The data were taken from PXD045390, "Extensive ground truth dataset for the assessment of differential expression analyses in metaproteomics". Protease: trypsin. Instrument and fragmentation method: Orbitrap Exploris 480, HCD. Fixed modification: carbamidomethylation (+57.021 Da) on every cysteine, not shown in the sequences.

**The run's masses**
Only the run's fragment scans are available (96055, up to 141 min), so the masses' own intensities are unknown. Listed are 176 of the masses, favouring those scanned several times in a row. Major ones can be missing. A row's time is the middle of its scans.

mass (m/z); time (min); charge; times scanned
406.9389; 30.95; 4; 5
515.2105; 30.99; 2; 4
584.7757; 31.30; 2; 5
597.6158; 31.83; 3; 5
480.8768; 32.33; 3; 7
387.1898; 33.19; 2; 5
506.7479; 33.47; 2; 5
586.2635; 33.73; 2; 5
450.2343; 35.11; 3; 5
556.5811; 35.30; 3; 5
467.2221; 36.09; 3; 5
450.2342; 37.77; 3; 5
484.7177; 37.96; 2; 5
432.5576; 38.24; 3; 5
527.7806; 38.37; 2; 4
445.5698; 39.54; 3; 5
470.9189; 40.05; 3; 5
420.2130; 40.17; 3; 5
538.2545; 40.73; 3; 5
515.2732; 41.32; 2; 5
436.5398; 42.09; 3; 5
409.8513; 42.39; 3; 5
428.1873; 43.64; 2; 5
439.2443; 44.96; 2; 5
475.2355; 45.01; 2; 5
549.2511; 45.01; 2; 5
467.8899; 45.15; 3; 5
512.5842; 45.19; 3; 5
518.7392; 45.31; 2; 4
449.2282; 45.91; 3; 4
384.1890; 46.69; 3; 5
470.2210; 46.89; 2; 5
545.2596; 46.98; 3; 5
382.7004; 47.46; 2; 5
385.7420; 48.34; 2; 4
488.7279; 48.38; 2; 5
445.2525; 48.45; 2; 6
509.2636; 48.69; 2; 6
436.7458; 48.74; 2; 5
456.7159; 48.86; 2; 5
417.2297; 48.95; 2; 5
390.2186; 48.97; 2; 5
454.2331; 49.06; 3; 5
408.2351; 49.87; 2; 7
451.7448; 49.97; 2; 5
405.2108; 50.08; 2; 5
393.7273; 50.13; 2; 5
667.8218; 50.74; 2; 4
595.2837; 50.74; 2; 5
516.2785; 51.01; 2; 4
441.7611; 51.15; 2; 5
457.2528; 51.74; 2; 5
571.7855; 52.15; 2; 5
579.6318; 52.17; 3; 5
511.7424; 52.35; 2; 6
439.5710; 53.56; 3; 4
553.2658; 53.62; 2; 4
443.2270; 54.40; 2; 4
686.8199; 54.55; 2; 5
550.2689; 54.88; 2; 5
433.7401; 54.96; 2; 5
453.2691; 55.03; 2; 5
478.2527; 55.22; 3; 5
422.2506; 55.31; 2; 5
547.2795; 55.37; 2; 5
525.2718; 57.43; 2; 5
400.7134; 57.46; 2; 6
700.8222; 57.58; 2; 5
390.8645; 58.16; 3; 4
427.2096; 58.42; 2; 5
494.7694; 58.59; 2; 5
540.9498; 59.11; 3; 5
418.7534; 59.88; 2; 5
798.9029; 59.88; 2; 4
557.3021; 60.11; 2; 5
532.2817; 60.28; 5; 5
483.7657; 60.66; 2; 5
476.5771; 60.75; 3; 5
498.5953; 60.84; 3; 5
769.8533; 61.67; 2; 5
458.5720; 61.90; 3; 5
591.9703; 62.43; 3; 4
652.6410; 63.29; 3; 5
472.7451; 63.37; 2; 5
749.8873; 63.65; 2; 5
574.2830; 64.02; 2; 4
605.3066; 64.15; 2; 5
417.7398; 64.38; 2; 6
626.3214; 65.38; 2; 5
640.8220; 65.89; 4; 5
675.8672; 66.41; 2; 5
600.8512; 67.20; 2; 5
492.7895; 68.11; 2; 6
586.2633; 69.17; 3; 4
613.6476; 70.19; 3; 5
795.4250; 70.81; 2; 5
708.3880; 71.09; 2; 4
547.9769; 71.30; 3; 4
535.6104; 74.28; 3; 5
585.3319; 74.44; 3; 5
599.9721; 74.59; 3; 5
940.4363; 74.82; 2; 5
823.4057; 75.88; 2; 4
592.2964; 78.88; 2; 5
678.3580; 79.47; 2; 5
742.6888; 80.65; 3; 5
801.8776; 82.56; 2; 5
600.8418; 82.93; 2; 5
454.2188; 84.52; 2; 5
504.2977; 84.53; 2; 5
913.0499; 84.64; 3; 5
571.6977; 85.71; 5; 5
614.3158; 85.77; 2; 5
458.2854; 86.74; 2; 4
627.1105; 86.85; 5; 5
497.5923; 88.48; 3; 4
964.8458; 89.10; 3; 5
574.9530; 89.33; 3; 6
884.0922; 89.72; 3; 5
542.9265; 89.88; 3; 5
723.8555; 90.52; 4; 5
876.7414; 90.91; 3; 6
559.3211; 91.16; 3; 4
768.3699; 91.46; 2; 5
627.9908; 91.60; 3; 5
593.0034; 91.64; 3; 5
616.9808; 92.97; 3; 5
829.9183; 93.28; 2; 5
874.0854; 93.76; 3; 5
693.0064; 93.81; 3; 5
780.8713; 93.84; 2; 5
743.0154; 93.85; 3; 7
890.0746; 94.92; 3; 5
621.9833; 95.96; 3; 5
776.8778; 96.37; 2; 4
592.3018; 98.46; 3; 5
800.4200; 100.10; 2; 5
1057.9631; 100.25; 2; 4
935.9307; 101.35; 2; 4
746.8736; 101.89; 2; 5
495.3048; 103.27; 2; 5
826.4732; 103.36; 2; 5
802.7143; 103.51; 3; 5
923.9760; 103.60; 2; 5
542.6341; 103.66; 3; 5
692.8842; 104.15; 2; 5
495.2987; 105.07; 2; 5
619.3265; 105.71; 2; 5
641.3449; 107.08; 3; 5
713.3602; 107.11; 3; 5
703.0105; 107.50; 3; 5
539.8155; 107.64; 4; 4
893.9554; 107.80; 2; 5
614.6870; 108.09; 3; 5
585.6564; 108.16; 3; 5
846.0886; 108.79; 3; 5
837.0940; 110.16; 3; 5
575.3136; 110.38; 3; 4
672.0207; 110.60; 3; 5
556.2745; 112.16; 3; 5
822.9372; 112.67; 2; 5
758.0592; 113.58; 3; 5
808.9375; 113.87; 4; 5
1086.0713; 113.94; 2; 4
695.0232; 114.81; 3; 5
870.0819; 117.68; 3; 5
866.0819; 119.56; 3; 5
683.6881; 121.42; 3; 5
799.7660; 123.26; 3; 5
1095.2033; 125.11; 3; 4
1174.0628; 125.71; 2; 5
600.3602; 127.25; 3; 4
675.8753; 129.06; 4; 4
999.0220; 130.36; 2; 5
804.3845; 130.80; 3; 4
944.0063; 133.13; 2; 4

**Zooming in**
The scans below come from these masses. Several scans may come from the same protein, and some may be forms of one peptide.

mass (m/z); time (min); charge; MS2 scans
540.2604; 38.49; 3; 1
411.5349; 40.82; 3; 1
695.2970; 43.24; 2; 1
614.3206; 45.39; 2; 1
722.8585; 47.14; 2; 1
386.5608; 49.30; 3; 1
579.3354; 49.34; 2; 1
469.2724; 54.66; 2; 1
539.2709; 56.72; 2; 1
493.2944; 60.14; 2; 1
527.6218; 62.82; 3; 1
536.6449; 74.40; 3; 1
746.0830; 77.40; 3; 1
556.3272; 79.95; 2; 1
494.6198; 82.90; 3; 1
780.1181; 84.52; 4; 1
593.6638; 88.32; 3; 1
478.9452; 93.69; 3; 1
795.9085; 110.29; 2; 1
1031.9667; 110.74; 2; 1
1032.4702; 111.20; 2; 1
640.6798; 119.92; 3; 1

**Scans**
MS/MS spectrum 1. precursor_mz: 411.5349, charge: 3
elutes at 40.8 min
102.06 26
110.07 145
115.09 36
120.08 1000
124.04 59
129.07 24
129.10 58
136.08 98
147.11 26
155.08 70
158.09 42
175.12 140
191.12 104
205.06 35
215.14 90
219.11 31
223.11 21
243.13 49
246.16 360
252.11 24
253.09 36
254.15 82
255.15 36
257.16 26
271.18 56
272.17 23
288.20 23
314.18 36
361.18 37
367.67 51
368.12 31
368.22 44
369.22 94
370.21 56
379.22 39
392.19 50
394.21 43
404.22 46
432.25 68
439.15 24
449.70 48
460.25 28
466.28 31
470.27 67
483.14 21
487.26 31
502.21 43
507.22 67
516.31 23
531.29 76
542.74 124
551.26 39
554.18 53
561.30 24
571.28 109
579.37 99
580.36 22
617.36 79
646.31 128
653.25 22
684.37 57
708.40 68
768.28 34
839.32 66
Suggested sequence: SYHNPYTPPR as its M+1 isotope (confidence 80%)
Protein: Glutamate synthase like large chain (glxD, Q1M5I1, Rhizobium johnstonii), if the peptide is right
Peak annotations: 175.12 [y1 +R]; 272.17 [y2 +P]; 369.22 [y3 +P]; 470.27 [y4 +T]; 502.21 [b4]; 158.09 [y1-NH3]; 255.15 [y2-NH3]; 223.11 [a2]; 110.07 [imm H]; 136.08 [imm Y]

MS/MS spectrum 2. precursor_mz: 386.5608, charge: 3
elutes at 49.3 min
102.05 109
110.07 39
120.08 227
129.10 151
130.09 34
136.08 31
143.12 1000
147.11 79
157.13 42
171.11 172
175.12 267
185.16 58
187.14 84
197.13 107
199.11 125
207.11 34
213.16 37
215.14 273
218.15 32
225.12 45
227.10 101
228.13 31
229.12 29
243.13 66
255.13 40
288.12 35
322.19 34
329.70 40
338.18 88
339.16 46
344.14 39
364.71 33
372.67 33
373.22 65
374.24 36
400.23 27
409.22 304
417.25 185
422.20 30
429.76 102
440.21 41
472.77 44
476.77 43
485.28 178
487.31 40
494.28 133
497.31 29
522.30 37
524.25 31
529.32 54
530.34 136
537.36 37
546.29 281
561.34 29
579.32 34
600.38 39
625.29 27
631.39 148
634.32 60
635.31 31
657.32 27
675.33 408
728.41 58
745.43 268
Suggested sequence: GLELNTINKR (confidence 50%) or GLELNTLNKR (confidence 50%)
Protein: Exodeoxyribonuclease 7 large subunit (xseA, Q1MMN0, Rhizobium johnstonii)
Peak annotations for the first candidate: 175.12 [y1 +R]; 417.25 [y3 +NK]; 530.34 [y4 +I]; 631.39 [y5 +T]; 745.43 [y6 +N]; 373.22 [y6^2]; 429.76 [y7^2 +L]; 494.28 [y8^2 +E]; 171.11 [b2 +GL]; 400.23 [y3-NH3]; 728.41 [y6-NH3]; 364.71 [y6-NH3^2]; 485.28 [y8-H2O^2]; 143.12 [a2]; 187.14 [int TI-CO]; 197.13 [int TI-H2O]; 215.14 [int TI]; 225.12 [int LE-H2O]; 228.13 [int LN]; 243.13 [int LE]; 102.05 [imm E]
Probable second peptide in the scan: FKAETGIAYR (3+, m/z 385.88): 338.18 [y2]; 409.22 [y3]; 522.30 [y4]; 579.32 [y5]; 634.32 [b6]

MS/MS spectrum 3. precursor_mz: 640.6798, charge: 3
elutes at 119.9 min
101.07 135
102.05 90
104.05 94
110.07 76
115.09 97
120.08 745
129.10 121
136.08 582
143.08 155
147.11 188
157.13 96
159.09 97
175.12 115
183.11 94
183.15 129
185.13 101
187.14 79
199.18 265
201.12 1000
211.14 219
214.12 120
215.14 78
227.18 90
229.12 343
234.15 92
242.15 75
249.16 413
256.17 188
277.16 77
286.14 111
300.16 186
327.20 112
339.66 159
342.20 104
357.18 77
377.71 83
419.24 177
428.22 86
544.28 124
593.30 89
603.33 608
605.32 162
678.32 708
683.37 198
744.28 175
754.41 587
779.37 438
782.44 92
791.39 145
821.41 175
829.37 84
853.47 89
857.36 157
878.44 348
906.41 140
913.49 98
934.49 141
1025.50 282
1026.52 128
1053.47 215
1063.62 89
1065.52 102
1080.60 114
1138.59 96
Suggested sequence: AAIAAVDAVLFVTPEYNR (confidence 99%)
Protein: FMN dehydrogenase (pRL120786, Q1M331, Rhizobium johnstonii)
Peak annotations: 175.12 [y1 +R]; 678.32 [y5]; 339.66 [y5^2]; 779.37 [y6 +T]; 878.44 [y7 +V]; 1025.50 [y8 +F]; 1138.59 [y9 +L]; 143.08 [b2 +AA]; 256.17 [b3 +I]; 327.20 [b4 +A]; 683.37 [b8]; 782.44 [b9 +V]; 115.09 [a2]; 242.15 [int AAV]; 286.14 [int AVD]; 357.18 [int AAVD]; 102.05 [imm E]; 120.08 [imm F]; 136.08 [imm Y]
Probable second peptide in the scan: EVFDWADPFR (2+, m/z 641.30): 229.12 [b2]; 419.24 [y3]; 791.39 [y6]; 906.41 [y7]; 1053.47 [y8]

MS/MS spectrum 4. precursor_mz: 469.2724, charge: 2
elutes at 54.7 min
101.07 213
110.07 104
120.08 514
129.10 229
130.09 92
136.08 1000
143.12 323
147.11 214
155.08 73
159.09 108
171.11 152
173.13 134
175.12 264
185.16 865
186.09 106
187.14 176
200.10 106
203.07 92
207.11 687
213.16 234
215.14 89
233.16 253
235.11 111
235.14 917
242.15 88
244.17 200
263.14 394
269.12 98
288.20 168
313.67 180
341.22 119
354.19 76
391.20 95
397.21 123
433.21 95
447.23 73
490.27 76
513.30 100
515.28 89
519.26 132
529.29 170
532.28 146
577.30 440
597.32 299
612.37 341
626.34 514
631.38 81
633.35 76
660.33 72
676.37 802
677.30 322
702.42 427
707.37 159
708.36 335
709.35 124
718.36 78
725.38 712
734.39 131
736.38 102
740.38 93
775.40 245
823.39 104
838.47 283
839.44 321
Suggested sequence: VLQSLSYK (confidence 99%)
Protein: Exodeoxyribonuclease 7 large subunit (xseA, Q1MMN0, Rhizobium johnstonii)
Peak annotations: 147.11 [y1 +K]; 397.21 [y3 +SY]; 597.32 [y5 +SL]; 725.38 [y6 +Q]; 838.47 [y7 +L]; 213.16 [b2 +VL]; 341.22 [b3 +Q]; 129.10 [y1-H2O]; 130.09 [y1-NH3]; 707.37 [y6-H2O]; 708.36 [y6-NH3]; 354.19 [y6-H2O^2]; 185.16 [a2]; 101.07 [imm Q]; 136.08 [imm Y]
Probable second peptide in the scan: AGANPPWAR (2+, m/z 470.24): 175.12 [y1]; 200.10 [b3]; 529.29 [y4]; 626.34 [y5]; 740.38 [y6]

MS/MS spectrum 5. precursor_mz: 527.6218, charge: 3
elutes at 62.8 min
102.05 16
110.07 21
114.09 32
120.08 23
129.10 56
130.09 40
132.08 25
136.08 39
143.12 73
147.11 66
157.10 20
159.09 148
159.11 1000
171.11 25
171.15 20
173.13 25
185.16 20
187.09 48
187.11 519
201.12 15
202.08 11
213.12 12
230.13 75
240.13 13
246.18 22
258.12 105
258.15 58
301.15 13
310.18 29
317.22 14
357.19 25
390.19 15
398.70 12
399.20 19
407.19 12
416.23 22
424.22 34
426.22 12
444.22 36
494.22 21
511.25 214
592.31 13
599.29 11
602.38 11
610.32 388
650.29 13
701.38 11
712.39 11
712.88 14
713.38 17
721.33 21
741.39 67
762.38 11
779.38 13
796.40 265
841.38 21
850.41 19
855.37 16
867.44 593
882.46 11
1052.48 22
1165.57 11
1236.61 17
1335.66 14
Suggested sequence: VGGARPYYDTALAVK (confidence 90%)
Protein: Glutamate synthase like large chain (glxD, Q1M5I1, Rhizobium johnstonii)
Peak annotations: 147.11 [y1 +K]; 246.18 [y2 +V]; 317.22 [y3 +A]; 159.11 [y3^2]; 602.38 [y6 +TAL]; 712.88 [y13^2]; 741.39 [y14^2 +G]; 157.10 [b2 +VG]; 1335.66 [b13]; 130.09 [y1-NH3]; 129.10 [a2]; 136.08 [imm Y]; 713.38 [y13^2 isotope]
Probable second peptide in the scan: SVAWVSNYK (2+, m/z 527.27): 187.11 [b2]; 310.18 [y2]; 424.22 [y3]; 444.22 [b4]; 511.25 [y4]; 610.32 [y5]; 796.40 [y6]; 867.44 [y7]

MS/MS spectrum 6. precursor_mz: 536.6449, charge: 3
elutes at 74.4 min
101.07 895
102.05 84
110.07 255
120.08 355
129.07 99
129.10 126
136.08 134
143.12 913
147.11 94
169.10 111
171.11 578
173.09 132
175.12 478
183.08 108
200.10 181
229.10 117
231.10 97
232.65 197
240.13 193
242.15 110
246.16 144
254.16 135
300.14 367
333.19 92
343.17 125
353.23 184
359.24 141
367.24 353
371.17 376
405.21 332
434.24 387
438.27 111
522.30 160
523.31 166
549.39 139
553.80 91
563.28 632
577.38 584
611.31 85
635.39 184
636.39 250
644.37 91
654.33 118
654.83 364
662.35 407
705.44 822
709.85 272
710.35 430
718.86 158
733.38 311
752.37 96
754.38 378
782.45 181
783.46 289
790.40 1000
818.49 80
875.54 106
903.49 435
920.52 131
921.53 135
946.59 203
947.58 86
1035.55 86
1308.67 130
Suggested sequence: RPLPIQIGAVETSAR (confidence 99%)
Protein: AAA+ ATPase domain-containing protein (RL2625, Q1MG10, Rhizobium johnstonii)
Peak annotations: 175.12 [y1 +R]; 246.16 [y2 +A]; 333.19 [y3 +S]; 434.24 [y4 +T]; 563.28 [y5 +E]; 662.35 [y6 +V]; 733.38 [y7 +A]; 790.40 [y8 +G]; 903.49 [y9 +I]; 254.16 [b2 +RP]; 367.24 [b3 +L]; 232.65 [b4^2 +P]; 577.38 [b5 +I]; 705.44 [b6 +Q]; 353.23 [b6^2]; 875.54 [b8 +IG]; 438.27 [b8^2]; 946.59 [b9 +A]; 242.15 [int IGA]; 101.07 [imm Q]; 102.05 [imm E]

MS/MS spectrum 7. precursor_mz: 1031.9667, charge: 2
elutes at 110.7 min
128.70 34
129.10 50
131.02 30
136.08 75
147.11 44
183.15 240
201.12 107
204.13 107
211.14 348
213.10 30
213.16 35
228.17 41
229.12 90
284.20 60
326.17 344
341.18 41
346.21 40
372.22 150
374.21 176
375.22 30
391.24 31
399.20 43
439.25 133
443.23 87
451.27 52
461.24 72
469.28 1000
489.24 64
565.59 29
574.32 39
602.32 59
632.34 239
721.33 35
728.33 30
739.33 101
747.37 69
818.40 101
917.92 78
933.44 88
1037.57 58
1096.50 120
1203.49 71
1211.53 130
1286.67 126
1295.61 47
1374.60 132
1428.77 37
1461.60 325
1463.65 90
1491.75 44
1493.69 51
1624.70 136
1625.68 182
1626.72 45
Suggested sequence: DLPLYSYDYDADYPPAGK (confidence 99%)
Protein: FMN dehydrogenase (pRL120786, Q1M331, Rhizobium johnstonii)
Peak annotations: 147.11 [y1 +K]; 204.13 [y2 +G]; 372.22 [y4 +PA]; 469.28 [y5 +P]; 632.34 [y6 +Y]; 747.37 [y7 +D]; 818.40 [y8 +A]; 933.44 [y9 +D]; 1096.50 [y10 +Y]; 1211.53 [y11 +D]; 1374.60 [y12 +Y]; 1461.60 [y13 +S]; 1624.70 [y14 +Y]; 917.92 [y16^2 +PL]; 229.12 [b2 +DL]; 326.17 [b3 +P]; 439.25 [b4 +L]; 602.32 [b5 +Y]; 129.10 [y1-H2O]; 201.12 [a2]; 574.32 [a5]; 183.15 [int LP-CO]; 211.14 [int LP]; 374.21 [int PLY]; 461.24 [int PLYS]; 136.08 [imm Y]

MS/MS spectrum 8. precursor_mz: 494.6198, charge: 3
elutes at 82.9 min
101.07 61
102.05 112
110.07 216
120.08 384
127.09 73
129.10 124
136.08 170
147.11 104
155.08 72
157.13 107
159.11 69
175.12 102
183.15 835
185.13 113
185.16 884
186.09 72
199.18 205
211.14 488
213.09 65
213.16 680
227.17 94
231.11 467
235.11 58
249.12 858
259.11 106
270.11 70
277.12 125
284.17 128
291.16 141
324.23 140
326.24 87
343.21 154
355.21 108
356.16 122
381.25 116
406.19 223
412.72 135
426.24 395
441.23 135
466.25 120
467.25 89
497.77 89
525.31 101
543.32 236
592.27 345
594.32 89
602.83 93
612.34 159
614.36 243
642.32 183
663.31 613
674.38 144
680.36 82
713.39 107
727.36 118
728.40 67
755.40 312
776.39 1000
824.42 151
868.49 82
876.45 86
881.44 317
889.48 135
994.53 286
Suggested sequence: VDRAEAILASLPAR (confidence 90%)
Protein: Exodeoxyribonuclease 7 large subunit (xseA, Q1MMN0, Rhizobium johnstonii)
Peak annotations: 175.12 [y1 +R]; 343.21 [y3 +PA]; 543.32 [y5 +SL]; 614.36 [y6 +A]; 642.32 [b6]; 755.40 [b7 +I]; 868.49 [b8 +L]; 525.31 [y5-H2O]; 102.05 [imm E]
Probable second peptide in the scan: EFPILGPDSVAAHK (3+, m/z 494.26): 147.11 [y1]; 277.12 [b2]; 355.21 [y3]; 426.24 [y4]; 612.34 [y6]; 824.42 [y8]; 881.44 [y9]; 994.53 [y10]

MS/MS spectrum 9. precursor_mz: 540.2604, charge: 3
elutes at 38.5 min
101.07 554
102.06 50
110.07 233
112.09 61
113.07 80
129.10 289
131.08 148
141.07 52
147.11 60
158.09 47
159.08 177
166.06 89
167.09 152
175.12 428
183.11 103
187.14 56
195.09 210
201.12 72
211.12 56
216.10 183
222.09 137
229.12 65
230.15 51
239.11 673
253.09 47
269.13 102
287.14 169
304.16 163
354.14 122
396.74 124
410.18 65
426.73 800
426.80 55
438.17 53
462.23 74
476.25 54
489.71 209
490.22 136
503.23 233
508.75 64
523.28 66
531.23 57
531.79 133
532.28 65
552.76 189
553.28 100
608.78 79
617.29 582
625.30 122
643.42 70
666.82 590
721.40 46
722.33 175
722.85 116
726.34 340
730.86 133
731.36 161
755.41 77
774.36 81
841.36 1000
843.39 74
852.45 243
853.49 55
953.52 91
Suggested sequence: ASQVEVSAEEREER (confidence 99%)
Protein: AAA+ ATPase domain-containing protein (RL2625, Q1MG10, Rhizobium johnstonii)
Peak annotations: 175.12 [y1 +R]; 304.16 [y2 +E]; 503.23 [y8^2]; 552.76 [y9^2 +V]; 617.29 [y10^2 +E]; 666.82 [y11^2 +V]; 730.86 [y12^2 +Q]; 774.36 [y13^2 +S]; 159.08 [b2 +AS]; 287.14 [b3 +Q]; 158.09 [y1-NH3]; 608.78 [y10-NH3^2]; 722.33 [y12-NH3^2]; 141.07 [b2-H2O]; 269.13 [b3-H2O]; 131.08 [a2]; 101.07 [imm Q]; 102.06 [imm E]; 112.09 [imm R-NH3]; 731.36 [y12^2 isotope]

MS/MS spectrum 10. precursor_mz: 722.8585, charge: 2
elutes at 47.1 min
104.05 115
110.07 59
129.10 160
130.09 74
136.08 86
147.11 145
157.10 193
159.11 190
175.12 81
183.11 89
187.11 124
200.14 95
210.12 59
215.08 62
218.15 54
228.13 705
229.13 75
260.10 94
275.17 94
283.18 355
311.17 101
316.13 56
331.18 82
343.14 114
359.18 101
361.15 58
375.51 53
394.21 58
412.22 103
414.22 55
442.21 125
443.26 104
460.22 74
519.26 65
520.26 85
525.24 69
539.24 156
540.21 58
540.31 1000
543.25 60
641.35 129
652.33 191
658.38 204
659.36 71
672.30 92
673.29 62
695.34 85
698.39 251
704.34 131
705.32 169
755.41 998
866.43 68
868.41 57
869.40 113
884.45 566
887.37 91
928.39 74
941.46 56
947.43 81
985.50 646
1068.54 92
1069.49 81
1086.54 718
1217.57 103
Suggested sequence: VGAMTTEGGTPPAGAK (confidence 99%)
Protein: Exodeoxyribonuclease 7 large subunit (xseA, Q1MMN0, Rhizobium johnstonii)
Peak annotations: 147.11 [y1 +K]; 218.15 [y2 +A]; 275.17 [y3 +G]; 443.26 [y5 +PA]; 540.31 [y6 +P]; 641.35 [y7 +T]; 698.39 [y8 +G]; 755.41 [y9 +G]; 884.45 [y10 +E]; 985.50 [y11 +T]; 1086.54 [y12 +T]; 1217.57 [y13 +M]; 157.10 [b2 +VG]; 228.13 [b3 +A]; 359.18 [b4 +M]; 460.22 [b5 +T]; 130.09 [y1-NH3]; 866.43 [y10-H2O]; 1068.54 [y12-H2O]; 210.12 [b3-H2O]; 442.21 [b5-H2O]; 543.25 [b6-H2O]; 672.30 [b7-H2O]; 129.10 [a2]; 200.14 [a3]; 331.18 [a4]; 260.10 [int GAM]; 361.15 [int GAMT]; 394.21 [int PPAGA]; 104.05 [imm M]

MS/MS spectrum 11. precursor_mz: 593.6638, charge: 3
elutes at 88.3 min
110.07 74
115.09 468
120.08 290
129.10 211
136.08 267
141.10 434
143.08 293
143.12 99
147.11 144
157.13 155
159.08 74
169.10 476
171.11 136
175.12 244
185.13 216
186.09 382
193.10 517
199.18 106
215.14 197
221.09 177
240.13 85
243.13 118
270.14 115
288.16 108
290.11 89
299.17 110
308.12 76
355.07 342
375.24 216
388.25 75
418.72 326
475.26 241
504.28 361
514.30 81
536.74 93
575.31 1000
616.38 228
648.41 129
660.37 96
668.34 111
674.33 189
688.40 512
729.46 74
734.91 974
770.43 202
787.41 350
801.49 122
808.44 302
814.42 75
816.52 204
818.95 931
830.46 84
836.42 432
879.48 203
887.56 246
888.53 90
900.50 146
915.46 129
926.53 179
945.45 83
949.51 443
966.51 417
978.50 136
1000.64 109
Suggested sequence: AAPAPRPTTDILAELSR (confidence 99%)
Protein: AAA+ ATPase domain-containing protein (RL2625, Q1MG10, Rhizobium johnstonii)
Peak annotations: 175.12 [y1 +R]; 375.24 [y3 +LS]; 504.28 [y4 +E]; 575.31 [y5 +A]; 288.16 [y5^2]; 688.40 [y6 +L]; 734.91 [y13^2]; 770.43 [y14^2 +A]; 818.95 [y15^2 +P]; 143.08 [b2 +AA]; 240.13 [b3 +P]; 978.50 [b10]; 115.09 [a2]; 668.34 [int PRPTTD]

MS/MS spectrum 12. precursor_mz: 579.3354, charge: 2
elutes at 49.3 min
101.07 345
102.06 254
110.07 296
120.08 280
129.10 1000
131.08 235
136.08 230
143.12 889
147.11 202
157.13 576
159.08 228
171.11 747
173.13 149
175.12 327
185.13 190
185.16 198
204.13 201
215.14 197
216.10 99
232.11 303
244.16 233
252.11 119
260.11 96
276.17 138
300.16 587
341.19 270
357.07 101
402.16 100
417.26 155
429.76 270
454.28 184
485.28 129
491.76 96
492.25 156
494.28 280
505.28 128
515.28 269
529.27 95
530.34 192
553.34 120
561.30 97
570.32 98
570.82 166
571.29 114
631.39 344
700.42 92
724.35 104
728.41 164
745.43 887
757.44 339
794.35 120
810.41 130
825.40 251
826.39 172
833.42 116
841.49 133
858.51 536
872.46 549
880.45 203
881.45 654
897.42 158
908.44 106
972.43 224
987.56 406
Suggested sequence: GLELNTINKR (confidence 50%) or GLELNTLNKR (confidence 50%)
Protein: Exodeoxyribonuclease 7 large subunit (xseA, Q1MMN0, Rhizobium johnstonii)
Peak annotations for the first candidate: 175.12 [y1 +R]; 417.26 [y3 +NK]; 530.34 [y4 +I]; 631.39 [y5 +T]; 745.43 [y6 +N]; 858.51 [y7 +L]; 429.76 [y7^2]; 987.56 [y8 +E]; 494.28 [y8^2]; 171.11 [b2 +GL]; 300.16 [b3 +E]; 728.41 [y6-NH3]; 841.49 [y7-NH3]; 485.28 [y8-H2O^2]; 143.12 [a2]; 570.32 [p-H2O^2]; 570.82 [p-NH3^2]; 102.06 [imm E]

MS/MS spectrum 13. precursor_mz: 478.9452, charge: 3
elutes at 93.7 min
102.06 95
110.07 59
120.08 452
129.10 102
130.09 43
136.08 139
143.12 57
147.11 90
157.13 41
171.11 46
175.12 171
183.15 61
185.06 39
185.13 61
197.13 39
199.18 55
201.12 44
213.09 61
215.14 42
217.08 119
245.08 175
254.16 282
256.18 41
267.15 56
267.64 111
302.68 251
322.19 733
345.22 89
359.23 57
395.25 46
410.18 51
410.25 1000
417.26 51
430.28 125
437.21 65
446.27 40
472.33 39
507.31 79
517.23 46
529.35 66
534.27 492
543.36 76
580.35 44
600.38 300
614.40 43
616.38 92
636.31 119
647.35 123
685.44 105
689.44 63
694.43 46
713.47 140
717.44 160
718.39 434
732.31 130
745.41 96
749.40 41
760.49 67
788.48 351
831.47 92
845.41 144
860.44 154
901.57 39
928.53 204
Suggested sequence: RVPGPPIALPDFR (confidence 99%)
Protein: AAA+ ATPase domain-containing protein (RL2625, Q1MG10, Rhizobium johnstonii)
Peak annotations: 175.12 [y1 +R]; 322.19 [y2 +F]; 437.21 [y3 +D]; 534.27 [y4 +P]; 267.64 [y4^2]; 647.35 [y5 +L]; 718.39 [y6 +A]; 831.47 [y7 +I]; 928.53 [y8 +P]; 256.18 [b2 +RV]; 410.25 [b4 +PG]; 507.31 [b5 +P]; 254.16 [b5^2]; 302.68 [b6^2 +P]; 717.44 [b7 +I]; 359.23 [b7^2]; 788.48 [b8 +A]; 901.57 [b9 +L]; 517.23 [y4-NH3]; 120.08 [b2-NH3^2]; 689.44 [a7]; 760.49 [a8]; 157.13 [int IA-CO]; 185.13 [int IA]; 197.13 [int VP]; 213.09 [int PD]

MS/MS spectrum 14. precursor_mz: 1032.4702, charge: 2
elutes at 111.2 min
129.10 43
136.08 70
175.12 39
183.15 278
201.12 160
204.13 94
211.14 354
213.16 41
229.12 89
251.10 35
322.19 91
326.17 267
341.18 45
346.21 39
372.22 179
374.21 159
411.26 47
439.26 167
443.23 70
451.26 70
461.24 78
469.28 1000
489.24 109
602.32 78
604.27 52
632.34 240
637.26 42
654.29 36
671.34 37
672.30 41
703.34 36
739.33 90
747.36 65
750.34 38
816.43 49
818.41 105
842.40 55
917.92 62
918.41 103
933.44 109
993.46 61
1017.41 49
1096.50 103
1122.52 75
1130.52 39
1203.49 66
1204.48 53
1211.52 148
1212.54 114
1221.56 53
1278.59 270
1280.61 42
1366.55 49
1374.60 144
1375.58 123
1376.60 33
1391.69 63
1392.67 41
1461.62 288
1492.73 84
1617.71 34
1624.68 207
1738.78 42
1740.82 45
Suggested sequence: DLPLYSYDYDADYPPAGK as its M+1 isotope (confidence 99%)
Protein: FMN dehydrogenase (pRL120786, Q1M331, Rhizobium johnstonii)
Peak annotations: 204.13 [y2 +GK]; 372.22 [y4 +PA]; 469.28 [y5 +P]; 632.34 [y6 +Y]; 747.36 [y7 +D]; 818.41 [y8 +A]; 933.44 [y9 +D]; 1096.50 [y10 +Y]; 1211.52 [y11 +D]; 1374.60 [y12 +Y]; 1461.62 [y13 +S]; 1624.68 [y14 +Y]; 917.92 [y16^2 +PL]; 229.12 [b2 +DL]; 326.17 [b3 +P]; 439.26 [b4 +L]; 602.32 [b5 +Y]; 129.10 [y1-H2O]; 671.34 [b6-H2O]; 201.12 [a2]; 411.26 [a4]; 183.15 [int LP-CO]; 211.14 [int LP]; 251.10 [int YS]; 374.21 [int PLY]; 461.24 [int PLYS]; 739.33 [int PLYSYD]; 136.08 [imm Y]

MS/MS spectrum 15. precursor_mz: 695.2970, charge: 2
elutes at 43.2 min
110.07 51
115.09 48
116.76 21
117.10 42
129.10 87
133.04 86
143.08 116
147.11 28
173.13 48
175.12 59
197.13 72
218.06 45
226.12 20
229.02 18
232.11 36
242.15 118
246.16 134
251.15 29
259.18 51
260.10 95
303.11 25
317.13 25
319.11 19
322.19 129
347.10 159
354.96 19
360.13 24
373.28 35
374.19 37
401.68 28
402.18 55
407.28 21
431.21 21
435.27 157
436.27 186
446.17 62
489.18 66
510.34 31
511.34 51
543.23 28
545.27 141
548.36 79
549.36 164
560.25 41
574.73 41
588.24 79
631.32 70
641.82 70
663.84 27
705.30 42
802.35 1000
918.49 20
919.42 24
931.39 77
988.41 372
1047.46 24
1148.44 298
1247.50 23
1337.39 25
Suggested sequence: AAVCGEPCPSDAR (confidence 99%)
Protein: AAA+ ATPase domain-containing protein (RL2625, Q1MG10, Rhizobium johnstonii)
Peak annotations: 175.12 [y1 +R]; 246.16 [y2 +A]; 545.27 [y5 +PSD]; 705.30 [y6 +C]; 802.35 [y7 +P]; 401.68 [y7^2]; 931.39 [y8 +E]; 988.41 [y9 +G]; 1148.44 [y10 +C]; 574.73 [y10^2]; 1247.50 [y11 +V]; 143.08 [b2 +AA]; 242.15 [b3 +V]; 402.18 [b4 +C]; 588.24 [b6 +GE]; 115.09 [a2]; 374.19 [a4]; 560.25 [a6]; 218.06 [int CG]; 232.11 [int VC-CO]; 260.10 [int VC]; 317.13 [int VCG]; 347.10 [int CGE]; 446.17 [int VCGE]; 133.04 [imm C(cam)]

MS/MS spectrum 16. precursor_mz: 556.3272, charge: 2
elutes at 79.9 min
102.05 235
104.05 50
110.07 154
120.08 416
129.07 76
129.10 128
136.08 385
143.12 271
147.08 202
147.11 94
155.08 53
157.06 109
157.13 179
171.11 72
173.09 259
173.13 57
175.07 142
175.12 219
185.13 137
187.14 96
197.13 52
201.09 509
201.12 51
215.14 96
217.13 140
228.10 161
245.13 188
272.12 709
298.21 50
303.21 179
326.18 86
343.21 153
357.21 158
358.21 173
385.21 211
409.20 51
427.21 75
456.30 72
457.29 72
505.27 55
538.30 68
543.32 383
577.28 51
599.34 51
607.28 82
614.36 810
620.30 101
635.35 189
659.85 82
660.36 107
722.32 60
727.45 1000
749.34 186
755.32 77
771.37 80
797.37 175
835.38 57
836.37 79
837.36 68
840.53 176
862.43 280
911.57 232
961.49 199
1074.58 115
Compared with scan 8, this peptide measures about 370.20 Da lighter. Shared peaks include scan 8's y1, y3, y5 and y6. Shifted by that mass: scan 8's b6 to 272.12 (b3 here), b7 to 385.21 (b4 here).
Suggested sequence: AEAILASLPAR (confidence 99%)
Protein: Exodeoxyribonuclease 7 large subunit (xseA, Q1MMN0, Rhizobium johnstonii)
Peak annotations: 175.12 [y1 +R]; 343.21 [y3 +PA]; 543.32 [y5 +SL]; 614.36 [y6 +A]; 727.45 [y7 +L]; 840.53 [y8 +I]; 911.57 [y9 +A]; 201.09 [b2 +AE]; 272.12 [b3 +A]; 385.21 [b4 +I]; 326.18 [y3-NH3]; 173.09 [a2]; 357.21 [a4]; 157.13 [int AI-CO]; 185.13 [int AI]; 298.21 [int AIL]; 102.05 [imm E]

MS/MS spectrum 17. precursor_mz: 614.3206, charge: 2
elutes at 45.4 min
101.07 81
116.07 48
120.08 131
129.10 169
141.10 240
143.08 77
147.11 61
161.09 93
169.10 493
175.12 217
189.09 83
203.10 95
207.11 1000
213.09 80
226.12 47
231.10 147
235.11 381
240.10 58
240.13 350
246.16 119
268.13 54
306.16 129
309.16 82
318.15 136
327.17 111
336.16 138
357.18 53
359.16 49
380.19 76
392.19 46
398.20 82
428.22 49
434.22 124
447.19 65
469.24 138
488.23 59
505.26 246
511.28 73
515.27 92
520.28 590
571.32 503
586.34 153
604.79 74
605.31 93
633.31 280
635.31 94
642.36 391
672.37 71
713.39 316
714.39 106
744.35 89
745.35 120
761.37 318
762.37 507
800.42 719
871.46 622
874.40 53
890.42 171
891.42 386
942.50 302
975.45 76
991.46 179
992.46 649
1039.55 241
Suggested sequence: STPAASAAPVEAR (confidence 90%) or STPAASAVPAEAR (confidence 5%)
Protein: AAA+ ATPase domain-containing protein (RL2625, Q1MG10, Rhizobium johnstonii)
Peak annotations for the first candidate: 175.12 [y1 +R]; 246.16 [y2 +A]; 571.32 [y5 +PVE]; 642.36 [y6 +A]; 713.39 [y7 +A]; 800.42 [y8 +S]; 871.46 [y9 +A]; 942.50 [y10 +A]; 1039.55 [y11 +P]; 520.28 [y11^2]; 189.09 [b2 +ST]; 357.18 [b4 +PA]; 428.22 [b5 +A]; 511.28 [y11-H2O^2]; 268.13 [b3-H2O]; 161.09 [a2]; 240.13 [int PAA]; 327.17 [int PAAS]; 398.20 [int PAASA]; 469.24 [int PAASAA]

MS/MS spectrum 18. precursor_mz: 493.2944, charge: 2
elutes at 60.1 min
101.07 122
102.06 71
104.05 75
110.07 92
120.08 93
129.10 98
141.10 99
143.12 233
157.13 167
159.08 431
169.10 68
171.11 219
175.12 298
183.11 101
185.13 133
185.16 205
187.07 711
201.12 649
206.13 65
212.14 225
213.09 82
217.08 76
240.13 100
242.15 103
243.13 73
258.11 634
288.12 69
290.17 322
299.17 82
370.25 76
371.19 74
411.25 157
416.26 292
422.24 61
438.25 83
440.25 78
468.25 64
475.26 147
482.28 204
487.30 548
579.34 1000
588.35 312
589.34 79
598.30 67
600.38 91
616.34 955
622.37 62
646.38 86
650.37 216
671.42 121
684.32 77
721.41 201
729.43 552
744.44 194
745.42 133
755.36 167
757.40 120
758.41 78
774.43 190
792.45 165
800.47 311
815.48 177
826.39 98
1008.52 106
Suggested sequence: GLAGVIATQR (confidence 90%)
Protein: AAA+ ATPase domain-containing protein (RL2625, Q1MG10, Rhizobium johnstonii)
Peak annotations: 175.12 [y1 +R]; 475.26 [y4 +ATQ]; 588.35 [y5 +I]; 744.44 [y7 +GV]; 815.48 [y8 +A]; 171.11 [b2 +GL]; 242.15 [b3 +A]; 299.17 [b4 +G]; 143.12 [a2]; 101.07 [imm Q]

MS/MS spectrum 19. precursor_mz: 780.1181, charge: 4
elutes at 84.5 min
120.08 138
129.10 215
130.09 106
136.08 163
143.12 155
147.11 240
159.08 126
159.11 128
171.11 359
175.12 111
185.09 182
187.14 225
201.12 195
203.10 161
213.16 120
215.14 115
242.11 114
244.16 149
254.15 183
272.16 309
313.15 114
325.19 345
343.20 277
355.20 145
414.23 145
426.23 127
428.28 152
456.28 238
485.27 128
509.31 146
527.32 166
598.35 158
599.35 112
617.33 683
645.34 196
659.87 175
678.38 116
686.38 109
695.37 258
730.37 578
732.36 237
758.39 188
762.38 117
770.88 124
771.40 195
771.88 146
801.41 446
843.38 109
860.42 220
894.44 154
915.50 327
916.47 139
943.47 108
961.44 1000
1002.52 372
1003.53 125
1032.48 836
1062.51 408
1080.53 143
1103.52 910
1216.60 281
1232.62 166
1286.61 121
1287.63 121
Suggested sequence: LGTTAGAYDDWHEGKDPAGITTQDPELMK (confidence 90%)
Protein: Glutamate synthase like large chain (glxD, Q1M5I1, Rhizobium johnstonii)
Peak annotations: 147.11 [y1 +K]; 617.33 [y5]; 732.36 [y6 +D]; 860.42 [y7 +Q]; 1062.51 [y9 +TT]; 1232.62 [y11 +GI]; 171.11 [b2 +LG]; 272.16 [b3 +T]; 129.10 [y1-H2O]; 130.09 [y1-NH3]; 843.38 [y7-NH3]; 1286.61 [y12-NH3]; 254.15 [b3-H2O]; 355.20 [b4-H2O]; 426.23 [b5-H2O]; 143.12 [a2]; 244.16 [a3]; 343.20 [int AGIT]; 136.08 [imm Y]; 1287.63 [y12-NH3 isotope]

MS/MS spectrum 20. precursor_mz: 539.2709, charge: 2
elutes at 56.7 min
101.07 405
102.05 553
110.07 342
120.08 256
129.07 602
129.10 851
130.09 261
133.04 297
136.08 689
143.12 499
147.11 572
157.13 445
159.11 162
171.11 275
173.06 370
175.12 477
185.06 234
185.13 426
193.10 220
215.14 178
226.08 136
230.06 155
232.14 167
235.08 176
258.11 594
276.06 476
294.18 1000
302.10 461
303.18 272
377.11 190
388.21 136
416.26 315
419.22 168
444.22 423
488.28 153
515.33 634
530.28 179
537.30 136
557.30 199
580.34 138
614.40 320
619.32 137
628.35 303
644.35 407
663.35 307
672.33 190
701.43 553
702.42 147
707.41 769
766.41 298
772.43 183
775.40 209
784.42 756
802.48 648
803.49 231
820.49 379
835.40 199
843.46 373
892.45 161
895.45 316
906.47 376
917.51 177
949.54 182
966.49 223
Suggested sequence: CDTSVVLGAR (confidence 99%)
Protein: Glutamate synthase like large chain (glxD, Q1M5I1, Rhizobium johnstonii)
Peak annotations: 175.12 [y1 +R]; 303.18 [y3 +GA]; 416.26 [y4 +L]; 515.33 [y5 +V]; 614.40 [y6 +V]; 701.43 [y7 +S]; 802.48 [y8 +T]; 917.51 [y9 +D]; 276.06 [b2 +CD]; 377.11 [b3 +T]; 133.04 [a1]
Probable second peptide in the scan: GAELGIKDFK (2+, m/z 539.30): 129.07 [b2]; 147.11 [y1]; 258.11 [b3]; 294.18 [y2]; 537.30 [y4]; 707.41 [y6]; 784.42 [b8]; 820.49 [y7]

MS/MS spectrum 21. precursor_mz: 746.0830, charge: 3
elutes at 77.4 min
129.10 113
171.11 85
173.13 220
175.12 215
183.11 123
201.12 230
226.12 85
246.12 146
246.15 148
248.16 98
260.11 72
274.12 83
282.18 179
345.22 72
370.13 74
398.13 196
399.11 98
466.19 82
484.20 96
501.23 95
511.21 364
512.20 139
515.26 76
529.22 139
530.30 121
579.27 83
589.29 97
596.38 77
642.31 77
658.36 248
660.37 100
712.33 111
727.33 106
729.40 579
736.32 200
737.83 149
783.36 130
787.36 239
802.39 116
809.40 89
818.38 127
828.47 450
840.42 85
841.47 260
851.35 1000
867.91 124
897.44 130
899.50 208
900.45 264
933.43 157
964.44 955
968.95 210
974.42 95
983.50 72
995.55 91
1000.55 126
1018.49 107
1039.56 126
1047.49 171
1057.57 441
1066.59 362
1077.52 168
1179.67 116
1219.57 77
Suggested sequence: KPSAVIGTSPGAIGTAVAQQNLR (confidence 99%)
Protein: FMN dehydrogenase (pRL120786, Q1M331, Rhizobium johnstonii)
Peak annotations: 175.12 [y1 +R]; 530.30 [y4 +QNL]; 658.36 [y5 +Q]; 729.40 [y6 +A]; 828.47 [y7 +V]; 899.50 [y8 +A]; 1000.55 [y9 +T]; 1057.57 [y10 +G]; 841.47 [b9]; 995.55 [b11 +PG]; 1066.59 [b12 +A]; 1179.67 [b13 +I]; 1039.56 [y10-H2O]; 660.37 [b15-H2O^2]; 226.12 [int PGA]
Probable second peptide in the scan: RGEATPDLGPDNDLASTSDFR (3+, m/z 745.35): 515.26 [b5]; 712.33 [y6]; 727.33 [b7]; 783.36 [y7]; 840.42 [b8]; 897.44 [b9]

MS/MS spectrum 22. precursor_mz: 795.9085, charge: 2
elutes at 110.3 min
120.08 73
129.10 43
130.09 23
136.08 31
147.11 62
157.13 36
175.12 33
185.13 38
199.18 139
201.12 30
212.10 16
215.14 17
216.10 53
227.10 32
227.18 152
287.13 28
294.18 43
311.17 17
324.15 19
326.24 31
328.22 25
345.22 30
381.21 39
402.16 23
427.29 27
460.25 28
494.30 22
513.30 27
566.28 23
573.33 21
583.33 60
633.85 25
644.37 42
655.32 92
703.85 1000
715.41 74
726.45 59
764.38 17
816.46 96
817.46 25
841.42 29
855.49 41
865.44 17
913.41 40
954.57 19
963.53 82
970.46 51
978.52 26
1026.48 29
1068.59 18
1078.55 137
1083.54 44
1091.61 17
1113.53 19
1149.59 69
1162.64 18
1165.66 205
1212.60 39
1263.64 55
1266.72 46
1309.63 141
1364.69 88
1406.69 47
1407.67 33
Suggested sequence: LAPPELEMSEISFK (confidence 99%)
Protein: FMN dehydrogenase (pRL120786, Q1M331, Rhizobium johnstonii)
Peak annotations: 147.11 [y1 +K]; 294.18 [y2 +F]; 381.21 [y3 +S]; 494.30 [y4 +I]; 841.42 [y7 +MSE]; 970.46 [y8 +E]; 1083.54 [y9 +L]; 1309.63 [y11 +PE]; 655.32 [y11^2]; 1406.69 [y12 +P]; 703.85 [y12^2]; 185.13 [b2 +LA]; 129.10 [y1-H2O]; 130.09 [y1-NH3]; 157.13 [a2]; 201.12 [int IS]; 227.10 [int PE]; 324.15 [int PPE]; 120.08 [imm F]
Probable second peptide in the scan: LITNADFTAALDVAR (2+, m/z 795.93): 175.12 [y1]; 227.18 [b2]; 328.22 [b3]; 345.22 [y3]; 460.25 [y4]; 573.33 [y5]; 644.37 [y6]; 715.41 [y7]; 963.53 [y9]; 1078.55 [y10]; 1149.59 [y11]; 1263.64 [y12]; 1364.69 [y13]

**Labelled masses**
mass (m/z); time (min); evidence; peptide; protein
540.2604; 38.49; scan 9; ASQVEVSAEEREER; AAA+ ATPase domain-containing protein (Q1MG10)
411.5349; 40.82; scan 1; SYHNPYTPPR as its M+1 isotope (uncertain); glxD, if the peptide is right
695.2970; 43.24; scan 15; AAVCGEPCPSDAR; AAA+ ATPase domain-containing protein (Q1MG10)
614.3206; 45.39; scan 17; STPAASAAPVEAR; AAA+ ATPase domain-containing protein (Q1MG10)
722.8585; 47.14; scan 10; VGAMTTEGGTPPAGAK; xseA
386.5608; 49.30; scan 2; GLELNTINKR (I or L uncertain); xseA
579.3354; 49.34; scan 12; GLELNTINKR (I or L uncertain); xseA
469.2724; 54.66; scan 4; VLQSLSYK; xseA
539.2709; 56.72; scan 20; CDTSVVLGAR; glxD
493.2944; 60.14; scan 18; GLAGVIATQR; AAA+ ATPase domain-containing protein (Q1MG10)
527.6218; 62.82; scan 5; VGGARPYYDTALAVK; glxD
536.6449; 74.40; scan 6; RPLPIQIGAVETSAR; AAA+ ATPase domain-containing protein (Q1MG10)
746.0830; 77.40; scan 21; KPSAVIGTSPGAIGTAVAQQNLR; FMN dehydrogenase (Q1M331)
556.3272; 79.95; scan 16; AEAILASLPAR; xseA
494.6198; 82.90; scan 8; VDRAEAILASLPAR; xseA
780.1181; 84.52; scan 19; LGTTAGAYDDWHEGKDPAGITTQDPELMK; glxD
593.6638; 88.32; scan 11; AAPAPRPTTDILAELSR; AAA+ ATPase domain-containing protein (Q1MG10)
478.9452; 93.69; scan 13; RVPGPPIALPDFR; AAA+ ATPase domain-containing protein (Q1MG10)
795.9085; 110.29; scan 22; LAPPELEMSEISFK; FMN dehydrogenase (Q1M331)
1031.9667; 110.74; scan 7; DLPLYSYDYDADYPPAGK; FMN dehydrogenase (Q1M331)
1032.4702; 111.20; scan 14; DLPLYSYDYDADYPPAGK as its M+1 isotope; FMN dehydrogenase (Q1M331)
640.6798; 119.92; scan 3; AAIAAVDAVLFVTPEYNR; FMN dehydrogenase (Q1M331)

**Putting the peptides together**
- Scans 2, 4, 8, 10, 12 and 16: 5 peptides of Exodeoxyribonuclease 7 large subunit (xseA, Q1MMN0, Rhizobium johnstonii). These scans cover residues 339-348, 396-409, 449-456 and 495-510 of its 526 residues.
- Scans 3, 7, 14, 21 and 22: 4 peptides of FMN dehydrogenase (pRL120786, Q1M331, Rhizobium johnstonii). These scans cover residues 42-73, 77-94 and 119-141 of its 203 residues.
- Scans 5, 19 and 20: 3 peptides of Glutamate synthase like large chain (glxD, Q1M5I1, Rhizobium johnstonii). These scans cover residues 69-78, 232-246 and 345-373 of its 442 residues. Scan 1 may belong here too.
- Scans 6, 9, 11, 13, 15, 17 and 18: 7 peptides of AAA+ ATPase domain-containing protein (RL2625, Q1MG10, Rhizobium johnstonii). These scans cover residues 173-182, 243-257, 293-336, 370-382 and 426-438 of its 504 residues.